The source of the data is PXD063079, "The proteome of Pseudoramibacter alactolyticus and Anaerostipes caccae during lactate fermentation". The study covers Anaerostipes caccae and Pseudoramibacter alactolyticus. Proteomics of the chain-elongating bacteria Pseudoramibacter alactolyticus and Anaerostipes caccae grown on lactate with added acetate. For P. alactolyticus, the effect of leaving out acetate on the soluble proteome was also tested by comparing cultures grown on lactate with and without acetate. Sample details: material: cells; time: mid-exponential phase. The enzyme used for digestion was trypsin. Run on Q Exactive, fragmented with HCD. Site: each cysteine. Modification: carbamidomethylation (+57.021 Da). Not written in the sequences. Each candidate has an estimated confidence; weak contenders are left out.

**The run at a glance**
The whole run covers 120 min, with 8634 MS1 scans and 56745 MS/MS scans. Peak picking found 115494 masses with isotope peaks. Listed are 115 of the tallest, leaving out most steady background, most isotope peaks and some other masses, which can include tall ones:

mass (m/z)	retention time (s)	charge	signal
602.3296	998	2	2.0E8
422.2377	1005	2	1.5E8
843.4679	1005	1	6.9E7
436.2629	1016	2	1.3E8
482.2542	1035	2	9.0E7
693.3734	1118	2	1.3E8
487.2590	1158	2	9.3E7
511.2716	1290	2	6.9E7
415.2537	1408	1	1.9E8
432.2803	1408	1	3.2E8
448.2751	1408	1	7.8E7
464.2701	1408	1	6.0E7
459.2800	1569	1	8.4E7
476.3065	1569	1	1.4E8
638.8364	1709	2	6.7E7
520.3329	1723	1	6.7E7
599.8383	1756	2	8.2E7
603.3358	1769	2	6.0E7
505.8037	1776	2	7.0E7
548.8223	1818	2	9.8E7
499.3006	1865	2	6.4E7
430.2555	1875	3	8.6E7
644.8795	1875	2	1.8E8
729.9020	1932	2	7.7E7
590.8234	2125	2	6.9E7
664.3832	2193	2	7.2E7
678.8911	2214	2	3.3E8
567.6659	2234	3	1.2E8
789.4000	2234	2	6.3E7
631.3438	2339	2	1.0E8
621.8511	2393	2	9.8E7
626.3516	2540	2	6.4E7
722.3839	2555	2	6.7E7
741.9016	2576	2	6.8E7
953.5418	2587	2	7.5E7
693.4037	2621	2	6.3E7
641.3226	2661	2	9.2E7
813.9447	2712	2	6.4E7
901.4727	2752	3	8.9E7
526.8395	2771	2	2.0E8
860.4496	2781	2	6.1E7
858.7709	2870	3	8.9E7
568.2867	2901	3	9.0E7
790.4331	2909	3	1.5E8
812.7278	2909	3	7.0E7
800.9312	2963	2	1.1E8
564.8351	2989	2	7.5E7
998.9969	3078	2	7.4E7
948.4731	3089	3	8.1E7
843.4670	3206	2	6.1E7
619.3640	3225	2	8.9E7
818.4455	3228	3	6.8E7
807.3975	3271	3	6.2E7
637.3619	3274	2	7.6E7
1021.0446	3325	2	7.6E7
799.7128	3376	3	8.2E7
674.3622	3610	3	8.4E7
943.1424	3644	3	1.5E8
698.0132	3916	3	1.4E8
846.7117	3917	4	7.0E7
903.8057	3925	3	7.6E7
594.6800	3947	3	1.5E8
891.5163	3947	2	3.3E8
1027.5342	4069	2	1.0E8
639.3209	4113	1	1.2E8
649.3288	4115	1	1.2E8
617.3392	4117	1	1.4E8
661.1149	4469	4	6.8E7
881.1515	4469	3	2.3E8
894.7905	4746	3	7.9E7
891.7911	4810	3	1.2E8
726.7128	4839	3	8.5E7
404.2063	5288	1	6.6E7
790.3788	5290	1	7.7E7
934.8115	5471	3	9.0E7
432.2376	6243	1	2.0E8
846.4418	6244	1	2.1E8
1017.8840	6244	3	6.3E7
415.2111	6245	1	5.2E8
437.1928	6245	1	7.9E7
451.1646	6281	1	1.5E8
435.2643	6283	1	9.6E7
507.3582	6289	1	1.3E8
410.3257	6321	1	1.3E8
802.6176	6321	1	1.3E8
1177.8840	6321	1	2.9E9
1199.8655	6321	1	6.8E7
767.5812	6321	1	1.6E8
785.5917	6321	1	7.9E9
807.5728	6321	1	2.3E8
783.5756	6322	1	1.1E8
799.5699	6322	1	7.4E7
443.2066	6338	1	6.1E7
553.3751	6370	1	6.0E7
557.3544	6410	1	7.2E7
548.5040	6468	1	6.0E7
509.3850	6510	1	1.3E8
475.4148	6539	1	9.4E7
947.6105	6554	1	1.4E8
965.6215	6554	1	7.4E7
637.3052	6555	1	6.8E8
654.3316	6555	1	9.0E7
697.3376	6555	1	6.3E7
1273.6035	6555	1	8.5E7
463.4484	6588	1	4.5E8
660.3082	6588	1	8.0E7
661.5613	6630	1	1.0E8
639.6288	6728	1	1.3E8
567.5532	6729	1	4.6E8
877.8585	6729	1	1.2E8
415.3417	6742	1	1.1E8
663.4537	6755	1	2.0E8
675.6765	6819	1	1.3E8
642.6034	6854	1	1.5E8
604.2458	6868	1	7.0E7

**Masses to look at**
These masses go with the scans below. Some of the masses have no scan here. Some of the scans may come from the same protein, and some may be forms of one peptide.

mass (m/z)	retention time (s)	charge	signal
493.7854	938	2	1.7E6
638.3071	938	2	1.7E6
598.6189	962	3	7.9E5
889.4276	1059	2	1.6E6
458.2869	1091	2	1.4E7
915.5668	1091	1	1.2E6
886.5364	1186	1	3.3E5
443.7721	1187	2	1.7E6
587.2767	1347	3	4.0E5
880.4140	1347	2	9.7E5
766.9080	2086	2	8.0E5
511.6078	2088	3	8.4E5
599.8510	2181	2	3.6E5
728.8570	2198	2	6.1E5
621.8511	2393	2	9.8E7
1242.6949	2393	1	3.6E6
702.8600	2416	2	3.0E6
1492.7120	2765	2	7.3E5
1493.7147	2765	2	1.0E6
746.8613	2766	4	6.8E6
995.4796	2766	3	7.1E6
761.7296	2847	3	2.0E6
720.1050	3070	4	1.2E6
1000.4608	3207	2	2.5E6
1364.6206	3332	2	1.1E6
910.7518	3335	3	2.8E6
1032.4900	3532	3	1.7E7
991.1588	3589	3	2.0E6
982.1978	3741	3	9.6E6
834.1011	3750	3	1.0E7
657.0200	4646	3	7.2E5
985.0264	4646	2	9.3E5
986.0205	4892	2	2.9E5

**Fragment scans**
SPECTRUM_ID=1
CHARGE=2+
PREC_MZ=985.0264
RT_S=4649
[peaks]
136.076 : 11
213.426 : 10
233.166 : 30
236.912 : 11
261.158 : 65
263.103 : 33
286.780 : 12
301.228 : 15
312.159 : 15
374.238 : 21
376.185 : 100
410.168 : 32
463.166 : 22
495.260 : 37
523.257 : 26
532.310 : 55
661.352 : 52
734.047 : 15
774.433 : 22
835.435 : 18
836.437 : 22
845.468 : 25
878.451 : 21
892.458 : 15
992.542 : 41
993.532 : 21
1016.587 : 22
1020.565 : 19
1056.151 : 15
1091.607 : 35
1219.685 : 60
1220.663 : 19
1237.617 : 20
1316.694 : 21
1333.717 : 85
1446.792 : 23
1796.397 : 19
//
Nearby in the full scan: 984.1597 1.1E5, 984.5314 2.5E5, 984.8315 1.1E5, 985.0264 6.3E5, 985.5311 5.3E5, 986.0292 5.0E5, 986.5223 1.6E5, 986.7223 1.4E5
Interpretation: IFDFLNGAVFALEGTINK (confidence 99%)
Source protein: Cell division protein SepF (sepF, E6MEK0)
What each peak is:
- a2, 233.17
- b2, 261.16
- FD internal, 263.10
- y3, 374.24
- b3, 376.19
- FDF internal, 410.17
- a4, 495.26
- b4, 523.26
- y5, 532.31
- y6, 661.35
- y7, 774.43
- y8, 845.47
- b8, 878.45
- y9, 992.54
- y10, 1091.61
- y12, 1219.69
- y13-NH3, 1316.69
- y13, 1333.72
- y14, 1446.79

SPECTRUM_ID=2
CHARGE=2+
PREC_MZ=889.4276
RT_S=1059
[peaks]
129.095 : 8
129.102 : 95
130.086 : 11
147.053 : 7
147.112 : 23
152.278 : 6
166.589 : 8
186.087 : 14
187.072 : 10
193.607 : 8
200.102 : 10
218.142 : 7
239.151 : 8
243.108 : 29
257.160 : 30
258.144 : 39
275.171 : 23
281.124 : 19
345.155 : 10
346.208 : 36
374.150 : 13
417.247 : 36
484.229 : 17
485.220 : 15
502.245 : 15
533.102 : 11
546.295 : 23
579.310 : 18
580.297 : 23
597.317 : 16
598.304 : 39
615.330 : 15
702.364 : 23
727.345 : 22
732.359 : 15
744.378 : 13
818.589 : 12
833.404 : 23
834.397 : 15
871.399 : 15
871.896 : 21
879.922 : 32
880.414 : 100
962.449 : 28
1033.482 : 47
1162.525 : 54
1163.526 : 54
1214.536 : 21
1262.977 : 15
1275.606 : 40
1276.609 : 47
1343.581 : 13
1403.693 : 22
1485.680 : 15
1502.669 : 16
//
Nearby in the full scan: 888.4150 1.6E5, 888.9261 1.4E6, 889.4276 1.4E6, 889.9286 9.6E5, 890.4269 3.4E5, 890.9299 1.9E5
Interpretation: QGGMKIEAETGEEAAQK selected as M+1 (confidence 99%)
Source protein: Electron transfer flavoprotein small subunit (etfB, E6MI06)
What each peak is:
- y1-H2O, 129.10
- y1-NH3, 130.09
- y1, 147.11
- b2, 186.09
- GE internal, 187.07
- AQ internal, 200.10
- b3, 243.11
- y2-H2O, 257.16
- y2-NH3, 258.14
- y2, 275.17
- y3, 346.21
- b4, 374.15
- y4, 417.25
- b5-H2O, 484.23
- b5-NH3, 485.22
- b5, 502.25
- y5, 546.30
- b6-H2O, 597.32
- b6-NH3, 598.30
- b6, 615.33
- y13++, 702.36
- b7-NH3, 727.35
- y7, 732.36
- b7, 744.38
- y8, 833.40
- precursor-H2O++, 879.92
- precursor-NH3++, 880.41
- y9, 962.45
- y10, 1033.48
- y11, 1162.53
- y11 iso1, 1163.53
- b12-NH3, 1214.54
- y12, 1275.61
- y12 iso1, 1276.61
- b13-NH3, 1343.58
- y13, 1403.69
- b15-NH3, 1485.68
- b15, 1502.67

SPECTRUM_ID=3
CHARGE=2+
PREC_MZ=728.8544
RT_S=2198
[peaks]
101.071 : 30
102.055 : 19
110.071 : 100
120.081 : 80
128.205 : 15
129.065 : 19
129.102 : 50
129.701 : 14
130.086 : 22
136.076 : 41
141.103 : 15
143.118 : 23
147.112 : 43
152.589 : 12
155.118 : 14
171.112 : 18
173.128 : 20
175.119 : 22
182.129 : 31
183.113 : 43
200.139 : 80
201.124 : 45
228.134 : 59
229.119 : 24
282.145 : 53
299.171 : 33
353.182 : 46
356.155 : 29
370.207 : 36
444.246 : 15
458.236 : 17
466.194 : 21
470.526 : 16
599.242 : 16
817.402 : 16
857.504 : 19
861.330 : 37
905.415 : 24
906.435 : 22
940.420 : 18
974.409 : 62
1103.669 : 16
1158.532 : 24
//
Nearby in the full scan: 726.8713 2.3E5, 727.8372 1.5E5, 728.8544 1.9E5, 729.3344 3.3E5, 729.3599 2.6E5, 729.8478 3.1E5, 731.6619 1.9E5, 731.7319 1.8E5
Interpretation: QVAAILFDDQHEA (confidence 85%)
Source protein: ATP synthase, subunit E (HMP0721_0816, E6MFQ5)
What each peak is:
- a1, 101.07
- immonium E, 102.06
- immonium H, 110.07
- immonium F, 120.08
- VA-CO internal, 143.12
- VA internal, 171.11
- a2, 200.14
- b2, 228.13
- b3-NH3, 282.15
- b3, 299.17
- b4-NH3, 353.18
- y3, 356.16
- b4, 370.21
- y5, 599.24
- y7, 861.33
- y8, 974.41
- y10, 1158.53

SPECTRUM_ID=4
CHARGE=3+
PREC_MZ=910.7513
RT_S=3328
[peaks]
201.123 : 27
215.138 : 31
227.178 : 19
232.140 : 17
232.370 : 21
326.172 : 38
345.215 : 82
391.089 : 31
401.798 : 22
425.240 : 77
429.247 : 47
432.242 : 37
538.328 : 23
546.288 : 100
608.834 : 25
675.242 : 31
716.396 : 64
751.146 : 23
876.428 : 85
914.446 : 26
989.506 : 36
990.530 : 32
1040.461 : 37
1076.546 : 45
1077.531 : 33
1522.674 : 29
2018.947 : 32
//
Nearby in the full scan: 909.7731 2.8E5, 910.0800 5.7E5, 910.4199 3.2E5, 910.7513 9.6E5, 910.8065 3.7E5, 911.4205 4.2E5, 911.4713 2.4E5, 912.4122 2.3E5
Interpretation: EITVLSEDDLDCDFSLCGLGGSPTK selected as M+2 (confidence 90%)
Source protein: Electron transfer flavoprotein small subunit (etfB, E6MI06)
What each peak is:
- TV internal, 201.12
- a2, 215.14
- b3-H2O, 326.17
- y3, 345.22
- b4-H2O, 425.24
- b5-H2O, 538.33
- y6, 546.29
- y8, 716.40
- y9, 876.43
- y10, 989.51
- y11, 1076.55

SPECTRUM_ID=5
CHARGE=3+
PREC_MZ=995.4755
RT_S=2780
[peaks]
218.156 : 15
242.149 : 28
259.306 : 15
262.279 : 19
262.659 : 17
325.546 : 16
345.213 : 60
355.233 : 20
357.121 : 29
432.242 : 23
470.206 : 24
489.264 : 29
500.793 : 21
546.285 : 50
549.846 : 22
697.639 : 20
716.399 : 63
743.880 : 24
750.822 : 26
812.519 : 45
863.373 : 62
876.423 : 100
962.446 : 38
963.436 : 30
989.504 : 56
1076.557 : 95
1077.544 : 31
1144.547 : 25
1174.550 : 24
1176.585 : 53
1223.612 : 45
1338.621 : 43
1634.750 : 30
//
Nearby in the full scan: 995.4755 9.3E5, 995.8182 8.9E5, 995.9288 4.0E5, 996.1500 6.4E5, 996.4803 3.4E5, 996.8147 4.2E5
Interpretation: KKEITVLSEDDLDCDFSLCGLGGSPTK (confidence 90%)
Source protein: Electron transfer flavoprotein small subunit (etfB, E6MI06)
What each peak is:
- y3, 345.21
- y4, 432.24
- y5, 489.26
- y6, 546.29
- y8, 716.40
- b13++, 743.88
- b7, 812.52
- y9, 876.42
- y10, 989.50
- y11, 1076.56
- y12, 1223.61
- y13, 1338.62

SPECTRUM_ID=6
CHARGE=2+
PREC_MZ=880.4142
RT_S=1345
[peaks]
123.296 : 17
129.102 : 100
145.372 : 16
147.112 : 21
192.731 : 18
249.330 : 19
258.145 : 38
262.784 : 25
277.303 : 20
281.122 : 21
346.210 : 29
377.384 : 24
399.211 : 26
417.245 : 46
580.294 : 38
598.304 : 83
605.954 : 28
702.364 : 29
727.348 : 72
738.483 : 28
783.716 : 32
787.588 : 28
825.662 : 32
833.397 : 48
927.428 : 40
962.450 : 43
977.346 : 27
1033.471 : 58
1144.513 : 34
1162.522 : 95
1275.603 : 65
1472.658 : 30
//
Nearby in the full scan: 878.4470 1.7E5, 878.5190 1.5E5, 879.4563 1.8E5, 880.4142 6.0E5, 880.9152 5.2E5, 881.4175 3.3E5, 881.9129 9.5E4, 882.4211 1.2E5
Interpretation: [Gln->pyro-Glu]-QGGMKIEAETGEEAAQK (confidence 99%)
Source protein: Electron transfer flavoprotein small subunit (etfB, E6MI06)
What each peak is:
- y1-H2O, 129.10
- y1, 147.11
- y2-NH3, 258.15
- y3, 346.21
- y4, 417.25
- b6-H2O, 580.29
- b6, 598.30
- y13++, 702.36
- b7, 727.35
- y8, 833.40
- b9, 927.43
- y9, 962.45
- y10, 1033.47
- y11-H2O, 1144.51
- y11, 1162.52
- y12, 1275.60

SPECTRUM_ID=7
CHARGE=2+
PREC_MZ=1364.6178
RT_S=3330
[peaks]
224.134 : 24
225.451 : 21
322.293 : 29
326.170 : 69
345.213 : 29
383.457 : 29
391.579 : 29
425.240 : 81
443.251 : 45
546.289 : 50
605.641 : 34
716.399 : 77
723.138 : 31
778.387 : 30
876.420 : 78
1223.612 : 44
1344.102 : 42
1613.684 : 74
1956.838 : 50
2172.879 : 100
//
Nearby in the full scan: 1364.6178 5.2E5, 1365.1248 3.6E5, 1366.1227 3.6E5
Compared with scan 5, this peptide measures about 256.18 Da lighter. The peaks in common include that scan's y3, y6, y8, y9 and y12.
Interpretation: EITVLSEDDLDCDFSLCGLGGSPTK (confidence 90%)
Source protein: Electron transfer flavoprotein small subunit (etfB, E6MI06)
What each peak is:
- b3-H2O, 326.17
- y3, 345.21
- b4-H2O, 425.24
- b4, 443.25
- y6, 546.29
- y8, 716.40
- y9, 876.42
- y12, 1223.61
- y15, 1613.68
- y18, 1956.84
- y20, 2172.88

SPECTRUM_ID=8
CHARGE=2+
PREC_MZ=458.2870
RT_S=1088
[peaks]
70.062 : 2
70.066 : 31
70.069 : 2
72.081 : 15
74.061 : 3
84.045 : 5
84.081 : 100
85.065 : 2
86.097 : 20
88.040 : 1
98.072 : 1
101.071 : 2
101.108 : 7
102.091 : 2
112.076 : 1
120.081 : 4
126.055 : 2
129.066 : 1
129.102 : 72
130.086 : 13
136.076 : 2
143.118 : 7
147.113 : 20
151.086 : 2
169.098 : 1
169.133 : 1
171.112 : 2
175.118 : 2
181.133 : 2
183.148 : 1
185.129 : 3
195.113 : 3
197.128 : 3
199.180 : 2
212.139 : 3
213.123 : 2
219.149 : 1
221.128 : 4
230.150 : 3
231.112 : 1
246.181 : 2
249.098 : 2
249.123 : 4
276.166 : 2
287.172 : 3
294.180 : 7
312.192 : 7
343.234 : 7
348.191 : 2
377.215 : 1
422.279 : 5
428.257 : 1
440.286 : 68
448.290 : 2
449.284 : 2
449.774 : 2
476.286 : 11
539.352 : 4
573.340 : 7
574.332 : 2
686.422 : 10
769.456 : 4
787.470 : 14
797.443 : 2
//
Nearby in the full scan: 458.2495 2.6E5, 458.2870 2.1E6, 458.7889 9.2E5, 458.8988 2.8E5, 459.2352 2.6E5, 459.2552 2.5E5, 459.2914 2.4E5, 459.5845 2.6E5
Interpretation: KTFVPPVK (confidence 99%)
Source protein: Electron transfer flavoprotein small subunit (etfB, E6MI06)
What each peak is:
- immonium P, 70.07
- immonium V, 72.08
- immonium T, 74.06
- immonium K-NH3, 84.08
- a1, 101.11
- immonium F, 120.08
- y1-H2O, 129.10
- y1-NH3, 130.09
- y1, 147.11
- VP-CO internal, 169.13
- PP internal, 195.11
- VP internal, 197.13
- b2-H2O, 212.14
- b2-NH3, 213.12
- TF-CO internal, 221.13
- b2, 230.15
- TF-H2O internal, 231.11
- y2, 246.18
- TF internal, 249.12
- b5++, 287.17
- VPP internal, 294.18
- y3, 343.23
- TFV internal, 348.19
- b3, 377.22
- y4, 440.29
- a4, 448.29
- precursor-H2O++, 449.28
- precursor-NH3++, 449.77
- b4, 476.29
- y5, 539.35
- b5, 573.34
- y6, 686.42
- b7, 769.46
- y7, 787.47

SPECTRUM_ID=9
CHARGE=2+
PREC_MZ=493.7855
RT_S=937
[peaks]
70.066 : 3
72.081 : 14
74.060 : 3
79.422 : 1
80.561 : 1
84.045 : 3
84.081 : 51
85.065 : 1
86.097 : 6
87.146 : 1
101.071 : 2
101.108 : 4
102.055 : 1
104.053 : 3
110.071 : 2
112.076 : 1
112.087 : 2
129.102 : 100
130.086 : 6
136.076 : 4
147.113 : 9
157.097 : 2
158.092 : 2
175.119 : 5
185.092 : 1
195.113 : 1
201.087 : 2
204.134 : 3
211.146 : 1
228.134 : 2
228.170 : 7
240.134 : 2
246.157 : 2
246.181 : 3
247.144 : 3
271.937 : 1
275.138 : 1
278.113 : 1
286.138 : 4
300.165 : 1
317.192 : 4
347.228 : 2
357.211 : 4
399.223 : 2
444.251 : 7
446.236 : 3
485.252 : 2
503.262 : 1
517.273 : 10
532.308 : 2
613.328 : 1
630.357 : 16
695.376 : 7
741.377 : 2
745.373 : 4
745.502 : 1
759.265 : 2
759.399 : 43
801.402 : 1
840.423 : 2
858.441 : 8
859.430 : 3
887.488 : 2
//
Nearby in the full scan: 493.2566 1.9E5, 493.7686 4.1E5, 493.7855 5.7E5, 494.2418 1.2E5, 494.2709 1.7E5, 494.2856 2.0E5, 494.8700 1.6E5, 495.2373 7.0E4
Interpretation: VKELAEAAR (confidence 99%)
Source protein: Large ribosomal subunit protein uL18 (rplR, E6MHL0)
What each peak is:
- immonium V, 72.08
- immonium E-H2O, 84.05
- immonium K-NH3, 84.08
- immonium L/I, 86.10
- immonium K, 101.11
- immonium E, 102.06
- immonium R-NH3, 112.09
- y1-NH3, 158.09
- y1, 175.12
- b2-NH3, 211.15
- b2, 228.17
- y2, 246.16
- y3-NH3, 300.17
- y3, 317.19
- b3, 357.21
- y8++, 444.25
- y4, 446.24
- y5, 517.27
- y6-NH3, 613.33
- y6, 630.36
- y7, 759.40
- y8, 887.49

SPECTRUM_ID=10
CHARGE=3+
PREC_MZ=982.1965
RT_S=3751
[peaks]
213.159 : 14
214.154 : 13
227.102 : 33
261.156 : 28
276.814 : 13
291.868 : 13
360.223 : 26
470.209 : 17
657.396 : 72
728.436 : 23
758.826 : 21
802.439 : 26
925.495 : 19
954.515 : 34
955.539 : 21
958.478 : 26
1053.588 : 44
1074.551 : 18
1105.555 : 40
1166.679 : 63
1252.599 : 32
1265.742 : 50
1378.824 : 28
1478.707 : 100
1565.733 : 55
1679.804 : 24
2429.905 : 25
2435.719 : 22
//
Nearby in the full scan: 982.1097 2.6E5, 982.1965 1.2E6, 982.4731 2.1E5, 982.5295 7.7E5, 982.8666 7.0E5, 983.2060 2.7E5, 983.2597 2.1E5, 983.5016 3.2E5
Interpretation: KVAPLTGSAEVLVLSPEFFDDAPSIVNK selected as M+1 (confidence 90%)
Source protein: Cell division protein SepF (sepF, E6MEK0)
What each peak is:
- VL internal, 213.16
- PE internal, 227.10
- y2, 261.16
- y3, 360.22
- y6, 657.40
- y7, 728.44
- b10, 954.52
- y9, 958.48
- b11, 1053.59
- y10, 1105.56
- b12, 1166.68
- y11, 1252.60
- b13, 1265.74
- b14, 1378.82
- y13, 1478.71
- y14, 1565.73

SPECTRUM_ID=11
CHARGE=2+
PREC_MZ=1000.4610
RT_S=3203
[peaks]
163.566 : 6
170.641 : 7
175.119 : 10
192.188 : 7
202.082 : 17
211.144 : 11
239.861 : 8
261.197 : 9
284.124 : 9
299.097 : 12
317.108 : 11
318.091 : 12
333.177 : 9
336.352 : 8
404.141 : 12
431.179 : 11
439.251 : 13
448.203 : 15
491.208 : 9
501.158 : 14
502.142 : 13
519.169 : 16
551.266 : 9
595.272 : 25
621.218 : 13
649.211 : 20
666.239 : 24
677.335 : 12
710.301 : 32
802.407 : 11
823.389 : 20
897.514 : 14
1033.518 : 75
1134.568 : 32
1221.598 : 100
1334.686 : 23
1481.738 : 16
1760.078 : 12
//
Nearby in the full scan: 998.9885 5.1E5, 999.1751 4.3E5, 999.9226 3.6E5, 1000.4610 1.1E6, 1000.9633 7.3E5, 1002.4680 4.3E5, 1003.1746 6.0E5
Interpretation: NSDSDFISTPILDFDADK (confidence 99%)
Source protein: Cell division protein SepF (sepF, E6MEK0)
What each peak is:
- b2, 202.08
- PI internal, 211.14
- b3-H2O, 299.10
- b3, 317.11
- DSD internal, 318.09
- y3, 333.18
- b4, 404.14
- y4-NH3, 431.18
- PILD internal, 439.25
- y4, 448.20
- b5-H2O, 501.16
- b5-NH3, 502.14
- b5, 519.17
- y5, 595.27
- b6-NH3, 649.21
- b6, 666.24
- y6, 710.30
- y7, 823.39
- y9, 1033.52
- y10, 1134.57
- y11, 1221.60
- y12, 1334.69
- y13, 1481.74

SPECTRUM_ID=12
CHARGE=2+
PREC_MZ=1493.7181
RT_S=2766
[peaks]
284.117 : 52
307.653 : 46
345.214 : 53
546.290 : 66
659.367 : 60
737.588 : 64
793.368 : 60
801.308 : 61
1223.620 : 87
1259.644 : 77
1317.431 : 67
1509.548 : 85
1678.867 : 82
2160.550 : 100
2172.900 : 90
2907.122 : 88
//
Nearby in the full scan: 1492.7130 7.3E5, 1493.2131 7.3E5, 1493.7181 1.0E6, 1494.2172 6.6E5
Interpretation: KKEITVLSEDDLDCDFSLCGLGGSPTK selected as M+2 (confidence 60%)
Source protein: Electron transfer flavoprotein small subunit (etfB, E6MI06), if the peptide is right
What each peak is:
- y3, 345.21
- y6, 546.29
- y7, 659.37
- y12, 1223.62
- y20, 2172.90

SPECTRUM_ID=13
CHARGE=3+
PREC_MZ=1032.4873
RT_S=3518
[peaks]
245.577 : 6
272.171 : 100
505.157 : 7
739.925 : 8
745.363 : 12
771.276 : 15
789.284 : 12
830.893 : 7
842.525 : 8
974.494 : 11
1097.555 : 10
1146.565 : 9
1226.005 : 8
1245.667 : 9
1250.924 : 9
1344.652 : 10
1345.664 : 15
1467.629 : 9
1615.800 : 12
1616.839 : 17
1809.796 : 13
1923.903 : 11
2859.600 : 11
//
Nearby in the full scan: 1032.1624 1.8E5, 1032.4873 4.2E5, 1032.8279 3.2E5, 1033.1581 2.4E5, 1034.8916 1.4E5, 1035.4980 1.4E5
Interpretation: ETEDGQEILAMDFPCLVTATKPNFDPR selected as M+1 (confidence 60%)
Source protein: Electron transfer flavoprotein small subunit (etfB, E6MI06), if the peptide is right
What each peak is:
- y2, 272.17
- y6, 745.36
- b7-H2O, 771.28
- b7, 789.28
- y8, 974.49
- y11, 1245.67
- y14, 1615.80

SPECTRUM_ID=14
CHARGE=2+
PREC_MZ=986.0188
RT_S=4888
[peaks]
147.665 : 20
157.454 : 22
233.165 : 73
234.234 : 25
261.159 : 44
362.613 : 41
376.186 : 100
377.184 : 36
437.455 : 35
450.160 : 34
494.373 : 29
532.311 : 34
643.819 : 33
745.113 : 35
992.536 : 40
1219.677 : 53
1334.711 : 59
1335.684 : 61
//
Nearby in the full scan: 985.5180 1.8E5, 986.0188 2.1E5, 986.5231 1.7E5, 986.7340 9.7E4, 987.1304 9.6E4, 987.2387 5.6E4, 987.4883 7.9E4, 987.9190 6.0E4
Interpretation: IFDFLN[Deamidated]GAVFALEGTINK selected as M+1 (confidence 70%)
Source protein: Cell division protein SepF (sepF, E6MEK0), if the peptide is right
What each peak is:
- a2, 233.17
- b2, 261.16
- b3, 376.19
- y5, 532.31
- y9, 992.54
- y12, 1219.68
- y13, 1334.71

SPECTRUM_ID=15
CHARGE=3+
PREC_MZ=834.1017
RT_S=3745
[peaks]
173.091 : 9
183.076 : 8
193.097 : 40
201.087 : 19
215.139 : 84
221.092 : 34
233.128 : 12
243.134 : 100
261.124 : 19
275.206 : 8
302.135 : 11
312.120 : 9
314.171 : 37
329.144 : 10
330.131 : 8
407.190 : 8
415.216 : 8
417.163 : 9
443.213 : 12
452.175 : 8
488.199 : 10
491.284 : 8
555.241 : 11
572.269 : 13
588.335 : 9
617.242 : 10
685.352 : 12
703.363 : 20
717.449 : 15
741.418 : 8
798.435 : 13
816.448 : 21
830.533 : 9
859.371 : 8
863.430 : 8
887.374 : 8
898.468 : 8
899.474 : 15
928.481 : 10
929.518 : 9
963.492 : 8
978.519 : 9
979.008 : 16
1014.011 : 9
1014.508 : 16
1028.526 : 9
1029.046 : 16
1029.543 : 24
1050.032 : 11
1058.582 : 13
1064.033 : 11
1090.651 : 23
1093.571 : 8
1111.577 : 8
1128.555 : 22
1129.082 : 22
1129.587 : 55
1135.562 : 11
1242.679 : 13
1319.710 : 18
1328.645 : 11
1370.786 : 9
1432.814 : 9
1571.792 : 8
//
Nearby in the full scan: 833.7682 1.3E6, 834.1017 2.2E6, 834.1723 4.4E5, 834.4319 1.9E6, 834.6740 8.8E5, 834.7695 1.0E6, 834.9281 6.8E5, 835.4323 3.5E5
Interpretation: IEAETGEEAAQKLAELLDKDNVL selected as M+1 (confidence 99%)
Source protein: Electron transfer flavoprotein small subunit (etfB, E6MI06)
What each peak is:
- EA-CO internal, 173.09
- EA-H2O internal, 183.08
- EA internal, 201.09
- a2, 215.14
- b2, 243.13
- AET internal, 302.14
- EAE-H2O internal, 312.12
- b3, 314.17
- DNV internal, 329.14
- EAE internal, 330.13
- a4, 415.22
- ETGE internal, 417.16
- b4, 443.21
- y5, 588.34
- y6-H2O, 685.35
- y6, 703.36
- y13-NH3++, 741.42
- y7-H2O, 798.44
- y7, 816.45
- b8, 859.37
- y8, 929.52
- y18++, 978.52
- y19++, 1029.05
- y19++ iso1, 1029.54
- y9, 1058.58
- y20++, 1093.57
- y21++, 1129.08
- y21++ iso1, 1129.59
- y11, 1242.68
- y12, 1370.79

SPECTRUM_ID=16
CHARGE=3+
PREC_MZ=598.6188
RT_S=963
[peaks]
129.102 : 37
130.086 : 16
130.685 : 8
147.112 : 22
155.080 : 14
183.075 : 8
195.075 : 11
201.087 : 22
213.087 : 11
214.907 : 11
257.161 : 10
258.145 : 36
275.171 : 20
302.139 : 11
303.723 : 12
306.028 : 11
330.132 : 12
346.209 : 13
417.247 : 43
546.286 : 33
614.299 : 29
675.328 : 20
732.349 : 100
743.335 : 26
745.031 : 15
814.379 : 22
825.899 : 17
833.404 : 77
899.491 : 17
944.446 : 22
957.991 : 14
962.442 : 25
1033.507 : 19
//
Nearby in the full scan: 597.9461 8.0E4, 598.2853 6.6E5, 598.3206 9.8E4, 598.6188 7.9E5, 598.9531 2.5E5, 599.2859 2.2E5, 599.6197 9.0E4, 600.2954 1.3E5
Interpretation: QGGM[Oxidation]KIEAETGEEAAQK selected as M+1 (confidence 99%)
Source protein: Electron transfer flavoprotein small subunit (etfB, E6MI06)
What each peak is:
- y1-H2O, 129.10
- y1-NH3, 130.09
- y1, 147.11
- EA-H2O internal, 183.08
- EA internal, 201.09
- y2-H2O, 257.16
- y2-NH3, 258.15
- y2, 275.17
- EAE internal, 330.13
- y3, 346.21
- y4, 417.25
- y5, 546.29
- b6-NH3, 614.30
- y6, 675.33
- y7, 732.35
- b7-NH3, 743.34
- b8-NH3, 814.38
- y8, 833.40
- y9-H2O, 944.45
- y9, 962.44

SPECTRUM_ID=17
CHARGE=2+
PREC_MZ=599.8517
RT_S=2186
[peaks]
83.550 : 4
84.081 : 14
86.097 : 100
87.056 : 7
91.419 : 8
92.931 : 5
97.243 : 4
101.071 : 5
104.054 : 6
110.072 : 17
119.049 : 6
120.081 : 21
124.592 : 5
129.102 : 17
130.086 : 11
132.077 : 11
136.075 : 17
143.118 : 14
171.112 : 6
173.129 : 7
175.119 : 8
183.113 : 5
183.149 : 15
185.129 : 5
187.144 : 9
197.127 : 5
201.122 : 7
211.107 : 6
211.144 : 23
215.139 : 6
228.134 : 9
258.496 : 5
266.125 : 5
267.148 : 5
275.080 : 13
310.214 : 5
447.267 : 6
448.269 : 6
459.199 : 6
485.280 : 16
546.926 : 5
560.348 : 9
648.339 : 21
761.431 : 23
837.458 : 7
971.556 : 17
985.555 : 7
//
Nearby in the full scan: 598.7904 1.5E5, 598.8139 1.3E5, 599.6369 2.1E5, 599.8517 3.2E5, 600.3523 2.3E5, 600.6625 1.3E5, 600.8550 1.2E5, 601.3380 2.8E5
Interpretation: LNPLIYPGVGR (confidence 85%)
Source protein: Carbohydrate kinase, FGGY family protein (HMP0721_2209, E6MJM4)
What each peak is:
- immonium L/I, 86.10
- immonium N, 87.06
- immonium Y, 136.08
- y1, 175.12
- PL-CO internal, 183.15
- b2-NH3, 211.11
- PL internal, 211.14
- b2, 228.13
- y5, 485.28
- y6, 648.34
- y7, 761.43
- y9, 971.56

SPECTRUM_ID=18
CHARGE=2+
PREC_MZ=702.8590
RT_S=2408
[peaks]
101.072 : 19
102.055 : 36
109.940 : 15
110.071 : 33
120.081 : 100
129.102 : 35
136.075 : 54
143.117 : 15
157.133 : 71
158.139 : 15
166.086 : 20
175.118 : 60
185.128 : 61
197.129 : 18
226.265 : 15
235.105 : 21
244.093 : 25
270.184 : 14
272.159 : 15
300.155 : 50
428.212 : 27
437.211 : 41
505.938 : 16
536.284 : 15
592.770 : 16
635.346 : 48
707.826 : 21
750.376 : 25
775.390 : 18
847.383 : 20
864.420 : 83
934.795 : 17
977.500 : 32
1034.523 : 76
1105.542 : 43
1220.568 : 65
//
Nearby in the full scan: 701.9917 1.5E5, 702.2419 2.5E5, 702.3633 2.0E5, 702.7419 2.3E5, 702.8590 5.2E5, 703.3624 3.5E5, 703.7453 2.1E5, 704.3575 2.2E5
Interpretation: ALDAGINDVVFDR (confidence 99%)
Source protein: Large ribosomal subunit protein uL18 (rplR, E6MHL0)
What each peak is:
- immonium F, 120.08
- a2, 157.13
- a2 iso1, 158.14
- y1, 175.12
- b2, 185.13
- DAG internal, 244.09
- a3, 272.16
- b3, 300.16
- b5, 428.21
- y3, 437.21
- y4, 536.28
- y5, 635.35
- y6, 750.38
- y7-NH3, 847.38
- y7, 864.42
- y8, 977.50
- y9, 1034.52
- y10, 1105.54
- y11, 1220.57

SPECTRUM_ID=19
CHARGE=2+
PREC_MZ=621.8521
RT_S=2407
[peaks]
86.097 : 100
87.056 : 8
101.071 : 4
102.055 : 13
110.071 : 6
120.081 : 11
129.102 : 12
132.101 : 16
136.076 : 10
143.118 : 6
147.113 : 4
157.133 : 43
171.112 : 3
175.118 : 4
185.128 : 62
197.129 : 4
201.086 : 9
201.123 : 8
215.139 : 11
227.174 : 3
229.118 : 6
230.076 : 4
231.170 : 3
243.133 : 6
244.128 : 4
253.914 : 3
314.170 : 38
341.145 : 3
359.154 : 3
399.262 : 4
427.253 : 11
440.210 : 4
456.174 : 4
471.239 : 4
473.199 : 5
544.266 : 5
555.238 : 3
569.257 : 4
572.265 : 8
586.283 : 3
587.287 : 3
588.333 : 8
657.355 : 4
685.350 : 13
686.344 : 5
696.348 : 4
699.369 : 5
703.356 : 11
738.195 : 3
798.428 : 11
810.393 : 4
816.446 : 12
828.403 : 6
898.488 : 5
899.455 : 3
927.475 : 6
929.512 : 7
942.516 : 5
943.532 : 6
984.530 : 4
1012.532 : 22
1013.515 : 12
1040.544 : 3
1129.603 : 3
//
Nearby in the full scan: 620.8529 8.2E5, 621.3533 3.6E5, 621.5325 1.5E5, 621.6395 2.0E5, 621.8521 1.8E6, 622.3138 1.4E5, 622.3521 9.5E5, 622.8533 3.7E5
Interpretation: LAELLDKDNVL (confidence 99%)
Source protein: Electron transfer flavoprotein small subunit (etfB, E6MI06)
What each peak is:
- immonium L/I, 86.10
- immonium N, 87.06
- immonium E, 102.06
- y1, 132.10
- a2, 157.13
- b2, 185.13
- AE internal, 201.09
- LD-CO internal, 201.12
- EL-CO internal, 215.14
- LL internal, 227.17
- LD internal, 229.12
- DN internal, 230.08
- y2, 231.17
- EL internal, 243.13
- DK internal, 244.13
- b3, 314.17
- DKD internal, 359.15
- a4, 399.26
- b4, 427.25
- DKDN internal, 473.20
- y5, 588.33
- y6-H2O, 685.35
- y6-NH3, 686.34
- y6, 703.36
- y7-H2O, 798.43
- y7, 816.45
- b8, 898.49
- y8, 929.51
- a9, 984.53
- b9, 1012.53
- y9-H2O, 1040.54
- y10, 1129.60

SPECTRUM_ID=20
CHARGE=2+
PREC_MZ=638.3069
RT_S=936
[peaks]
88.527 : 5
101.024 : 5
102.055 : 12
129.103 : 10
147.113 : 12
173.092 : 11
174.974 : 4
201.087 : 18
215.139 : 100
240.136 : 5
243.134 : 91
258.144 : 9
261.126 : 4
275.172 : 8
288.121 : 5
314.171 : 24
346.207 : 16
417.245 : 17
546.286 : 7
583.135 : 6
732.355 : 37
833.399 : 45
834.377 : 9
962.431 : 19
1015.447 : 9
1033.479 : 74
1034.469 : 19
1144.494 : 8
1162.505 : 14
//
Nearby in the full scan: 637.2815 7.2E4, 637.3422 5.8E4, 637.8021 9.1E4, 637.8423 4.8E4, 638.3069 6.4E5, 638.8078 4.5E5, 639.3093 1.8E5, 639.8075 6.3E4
Compared with scan 6, this peptide measures about 484.21 Da lighter. The peaks in common include scan 6's y1, y3, y4, y8, y9 and y10. Moved by the same mass: scan 6's b7 to 243.13 (b2 here).
Interpretation: IEAETGEEAAQK (confidence 99%)
Source protein: Electron transfer flavoprotein small subunit (etfB, E6MI06)
What each peak is:
- immonium E, 102.06
- y1-H2O, 129.10
- y1, 147.11
- EA-CO internal, 173.09
- EA internal, 201.09
- a2, 215.14
- b2, 243.13
- y2-NH3, 258.14
- y2, 275.17
- ETG internal, 288.12
- b3, 314.17
- y3, 346.21
- y4, 417.25
- y5, 546.29
- y7, 732.36
- y8, 833.40
- y9, 962.43
- y10, 1033.48

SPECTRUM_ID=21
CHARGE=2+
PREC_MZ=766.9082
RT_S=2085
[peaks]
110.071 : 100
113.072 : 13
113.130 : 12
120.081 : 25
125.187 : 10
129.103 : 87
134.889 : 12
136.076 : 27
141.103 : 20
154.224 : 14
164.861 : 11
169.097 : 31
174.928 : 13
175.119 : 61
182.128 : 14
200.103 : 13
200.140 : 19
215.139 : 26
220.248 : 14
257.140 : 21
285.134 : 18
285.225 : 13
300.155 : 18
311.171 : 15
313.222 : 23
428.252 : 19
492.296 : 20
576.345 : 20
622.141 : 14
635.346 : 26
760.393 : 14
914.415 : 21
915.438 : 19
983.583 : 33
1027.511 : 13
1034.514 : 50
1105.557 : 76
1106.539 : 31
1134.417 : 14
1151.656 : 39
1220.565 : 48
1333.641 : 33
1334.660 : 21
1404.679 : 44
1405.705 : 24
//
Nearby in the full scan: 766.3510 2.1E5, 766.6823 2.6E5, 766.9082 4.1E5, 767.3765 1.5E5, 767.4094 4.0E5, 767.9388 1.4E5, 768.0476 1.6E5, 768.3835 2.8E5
Relative to scan 18, the neutral mass is about 128.10 Da heavier. Shared peaks include that scan's y1, y5, y9 and y10. Shifted by that mass: that scan's b2 to 313.22 (b3 here), b3 to 428.25 (b4 here).
Interpretation: KALDAGINDVVFDR (confidence 90%)
Source protein: Large ribosomal subunit protein uL18 (rplR, E6MHL0)
What each peak is:
- immonium F, 120.08
- y1, 175.12
- b2-H2O, 182.13
- b2, 200.14
- a3, 285.23
- ALD internal, 300.16
- b3, 313.22
- b4, 428.25
- y5, 635.35
- y9, 1034.51
- y10, 1105.56

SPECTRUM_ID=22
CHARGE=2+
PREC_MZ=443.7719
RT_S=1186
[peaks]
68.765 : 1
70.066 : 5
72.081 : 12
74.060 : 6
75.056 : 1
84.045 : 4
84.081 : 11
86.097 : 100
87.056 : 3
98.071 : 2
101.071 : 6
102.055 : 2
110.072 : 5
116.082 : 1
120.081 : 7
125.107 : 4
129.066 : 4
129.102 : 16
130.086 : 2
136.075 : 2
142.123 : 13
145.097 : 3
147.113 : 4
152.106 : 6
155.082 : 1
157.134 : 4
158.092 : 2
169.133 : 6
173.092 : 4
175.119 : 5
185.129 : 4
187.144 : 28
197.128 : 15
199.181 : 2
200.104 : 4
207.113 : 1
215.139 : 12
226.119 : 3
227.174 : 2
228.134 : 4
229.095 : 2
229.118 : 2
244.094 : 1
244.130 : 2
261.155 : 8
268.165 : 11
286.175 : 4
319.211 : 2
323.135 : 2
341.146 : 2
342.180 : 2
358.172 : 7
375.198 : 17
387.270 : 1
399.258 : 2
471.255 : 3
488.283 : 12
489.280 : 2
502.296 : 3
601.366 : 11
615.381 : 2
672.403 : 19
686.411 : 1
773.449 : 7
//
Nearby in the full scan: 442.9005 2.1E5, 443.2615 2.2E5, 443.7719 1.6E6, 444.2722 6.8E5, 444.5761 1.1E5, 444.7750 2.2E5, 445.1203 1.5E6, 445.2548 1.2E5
Interpretation: LTALINNK (confidence 99%)
Source protein: Phosphocarrier, HPr family (HMP0721_0942, E6MG09)
What each peak is:
- immonium T, 74.06
- immonium K-NH3, 84.08
- immonium L/I, 86.10
- immonium N, 87.06
- y1-H2O, 129.10
- y1-NH3, 130.09
- TA-CO internal, 145.10
- y1, 147.11
- TA-H2O internal, 155.08
- AL-CO internal, 157.13
- TA internal, 173.09
- AL internal, 185.13
- a2, 187.14
- b2-H2O, 197.13
- LI-CO internal, 199.18
- b2, 215.14
- LI internal, 227.17
- IN internal, 228.13
- NN internal, 229.10
- y2-NH3, 244.13
- y2, 261.16
- b3-H2O, 268.17
- b3, 286.18
- y3-NH3, 358.17
- y3, 375.20
- b4, 399.26
- y4-NH3, 471.26
- y4, 488.28
- y5, 601.37
- y6, 672.40
- y7, 773.45

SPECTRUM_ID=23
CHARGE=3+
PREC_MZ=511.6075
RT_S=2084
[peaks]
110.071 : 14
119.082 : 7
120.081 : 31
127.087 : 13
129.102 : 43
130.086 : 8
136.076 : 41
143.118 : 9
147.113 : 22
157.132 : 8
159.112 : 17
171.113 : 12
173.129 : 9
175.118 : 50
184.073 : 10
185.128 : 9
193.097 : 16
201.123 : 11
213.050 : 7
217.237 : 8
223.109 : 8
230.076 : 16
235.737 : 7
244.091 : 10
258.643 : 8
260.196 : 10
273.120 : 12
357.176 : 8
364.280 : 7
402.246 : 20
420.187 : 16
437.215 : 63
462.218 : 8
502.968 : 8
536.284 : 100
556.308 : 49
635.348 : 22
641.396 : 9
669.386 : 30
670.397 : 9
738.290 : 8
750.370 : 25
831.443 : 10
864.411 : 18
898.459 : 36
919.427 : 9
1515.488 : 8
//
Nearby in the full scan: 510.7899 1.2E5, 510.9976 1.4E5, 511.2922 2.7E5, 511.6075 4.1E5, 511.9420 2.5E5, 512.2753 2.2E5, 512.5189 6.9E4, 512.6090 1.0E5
Relative to scan 18, this peptide measures about 128.10 Da heavier. Recurring here: scan 18's y1, y3, y4, y5, y6 and y7. Shifted by that mass: scan 18's b5 to 556.31 (b6 here).
Interpretation: KALDAGINDVVFDR (confidence 99%)
Source protein: Large ribosomal subunit protein uL18 (rplR, E6MHL0)
What each peak is:
- immonium F, 120.08
- GI-CO internal, 143.12
- AL-CO internal, 157.13
- GI internal, 171.11
- y1, 175.12
- AL internal, 185.13
- ND internal, 230.08
- DAG internal, 244.09
- y2-NH3, 273.12
- LDAG internal, 357.18
- y3-NH3, 420.19
- y3, 437.22
- y4, 536.28
- b6, 556.31
- y5, 635.35
- a7, 641.40
- b7, 669.39
- y6, 750.37
- y7, 864.41
- b9, 898.46

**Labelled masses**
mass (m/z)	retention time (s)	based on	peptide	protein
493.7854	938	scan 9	VKELAEAAR	rplR
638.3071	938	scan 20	IEAETGEEAAQK	etfB
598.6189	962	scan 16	QGGM[Oxidation]KIEAETGEEAAQK selected as M+1	etfB
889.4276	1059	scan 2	QGGMKIEAETGEEAAQK selected as M+1	etfB
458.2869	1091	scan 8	KTFVPPVK	etfB
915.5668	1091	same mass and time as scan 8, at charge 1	KTFVPPVK	etfB
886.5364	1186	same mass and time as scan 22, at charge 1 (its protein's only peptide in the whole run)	LTALINNK	Phosphocarrier, HPr family (E6MG09) (rests on one peptide)
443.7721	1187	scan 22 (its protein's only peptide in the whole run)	LTALINNK	Phosphocarrier, HPr family (E6MG09) (rests on one peptide)
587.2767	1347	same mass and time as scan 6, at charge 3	[Gln->pyro-Glu]-QGGMKIEAETGEEAAQK	etfB
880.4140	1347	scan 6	[Gln->pyro-Glu]-QGGMKIEAETGEEAAQK	etfB
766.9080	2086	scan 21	KALDAGINDVVFDR	rplR
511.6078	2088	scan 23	KALDAGINDVVFDR	rplR
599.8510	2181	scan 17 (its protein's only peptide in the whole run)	LNPLIYPGVGR	Carbohydrate kinase, FGGY family protein (E6MJM4) (rests on one peptide)
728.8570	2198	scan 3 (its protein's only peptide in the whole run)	QVAAILFDDQHEA	ATP synthase, subunit E (E6MFQ5) (rests on one peptide)
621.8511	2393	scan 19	LAELLDKDNVL	etfB
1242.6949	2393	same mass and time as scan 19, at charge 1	LAELLDKDNVL	etfB
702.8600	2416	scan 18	ALDAGINDVVFDR	rplR
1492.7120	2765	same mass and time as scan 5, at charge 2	KKEITVLSEDDLDCDFSLCGLGGSPTK	etfB
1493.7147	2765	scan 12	KKEITVLSEDDLDCDFSLCGLGGSPTK selected as M+2 (uncertain)	etfB, if the peptide is right
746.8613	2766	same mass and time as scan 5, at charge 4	KKEITVLSEDDLDCDFSLCGLGGSPTK	etfB
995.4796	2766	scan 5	KKEITVLSEDDLDCDFSLCGLGGSPTK	etfB
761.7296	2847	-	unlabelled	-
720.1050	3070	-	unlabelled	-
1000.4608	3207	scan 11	NSDSDFISTPILDFDADK	sepF
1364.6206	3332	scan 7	EITVLSEDDLDCDFSLCGLGGSPTK	etfB
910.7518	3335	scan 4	EITVLSEDDLDCDFSLCGLGGSPTK selected as M+2	etfB
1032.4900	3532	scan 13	ETEDGQEILAMDFPCLVTATKPNFDPR selected as M+1 (uncertain)	etfB, if the peptide is right
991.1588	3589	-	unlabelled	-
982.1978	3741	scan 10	KVAPLTGSAEVLVLSPEFFDDAPSIVNK selected as M+1	sepF
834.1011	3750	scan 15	IEAETGEEAAQKLAELLDKDNVL selected as M+1	etfB
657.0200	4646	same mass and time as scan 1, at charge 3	IFDFLNGAVFALEGTINK	sepF
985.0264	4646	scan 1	IFDFLNGAVFALEGTINK	sepF
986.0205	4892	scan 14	IFDFLN[Deamidated]GAVFALEGTINK selected as M+1 (uncertain)	sepF, if the peptide is right

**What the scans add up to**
- Scans 1, 10 and 11: 3 peptides of Cell division protein SepF (sepF, E6MEK0). These scans cover residues 54-81, 103-120 and 142-159 of its 159 residues. Scan 14 may belong here too.
- Scans 2, 4, 5, 6, 7, 8, 15, 16, 19 and 20: 7 peptides of Electron transfer flavoprotein small subunit (etfB, E6MI06). These scans cover residues 202-228 and 231-266 of its 266 residues. Scans 12 and 13 may belong here too.
- Scans 9, 18, 21 and 23: 3 peptides of Large ribosomal subunit protein uL18 (rplR, E6MHL0). These scans cover residues 86-99 and 108-116 of its 122 residues.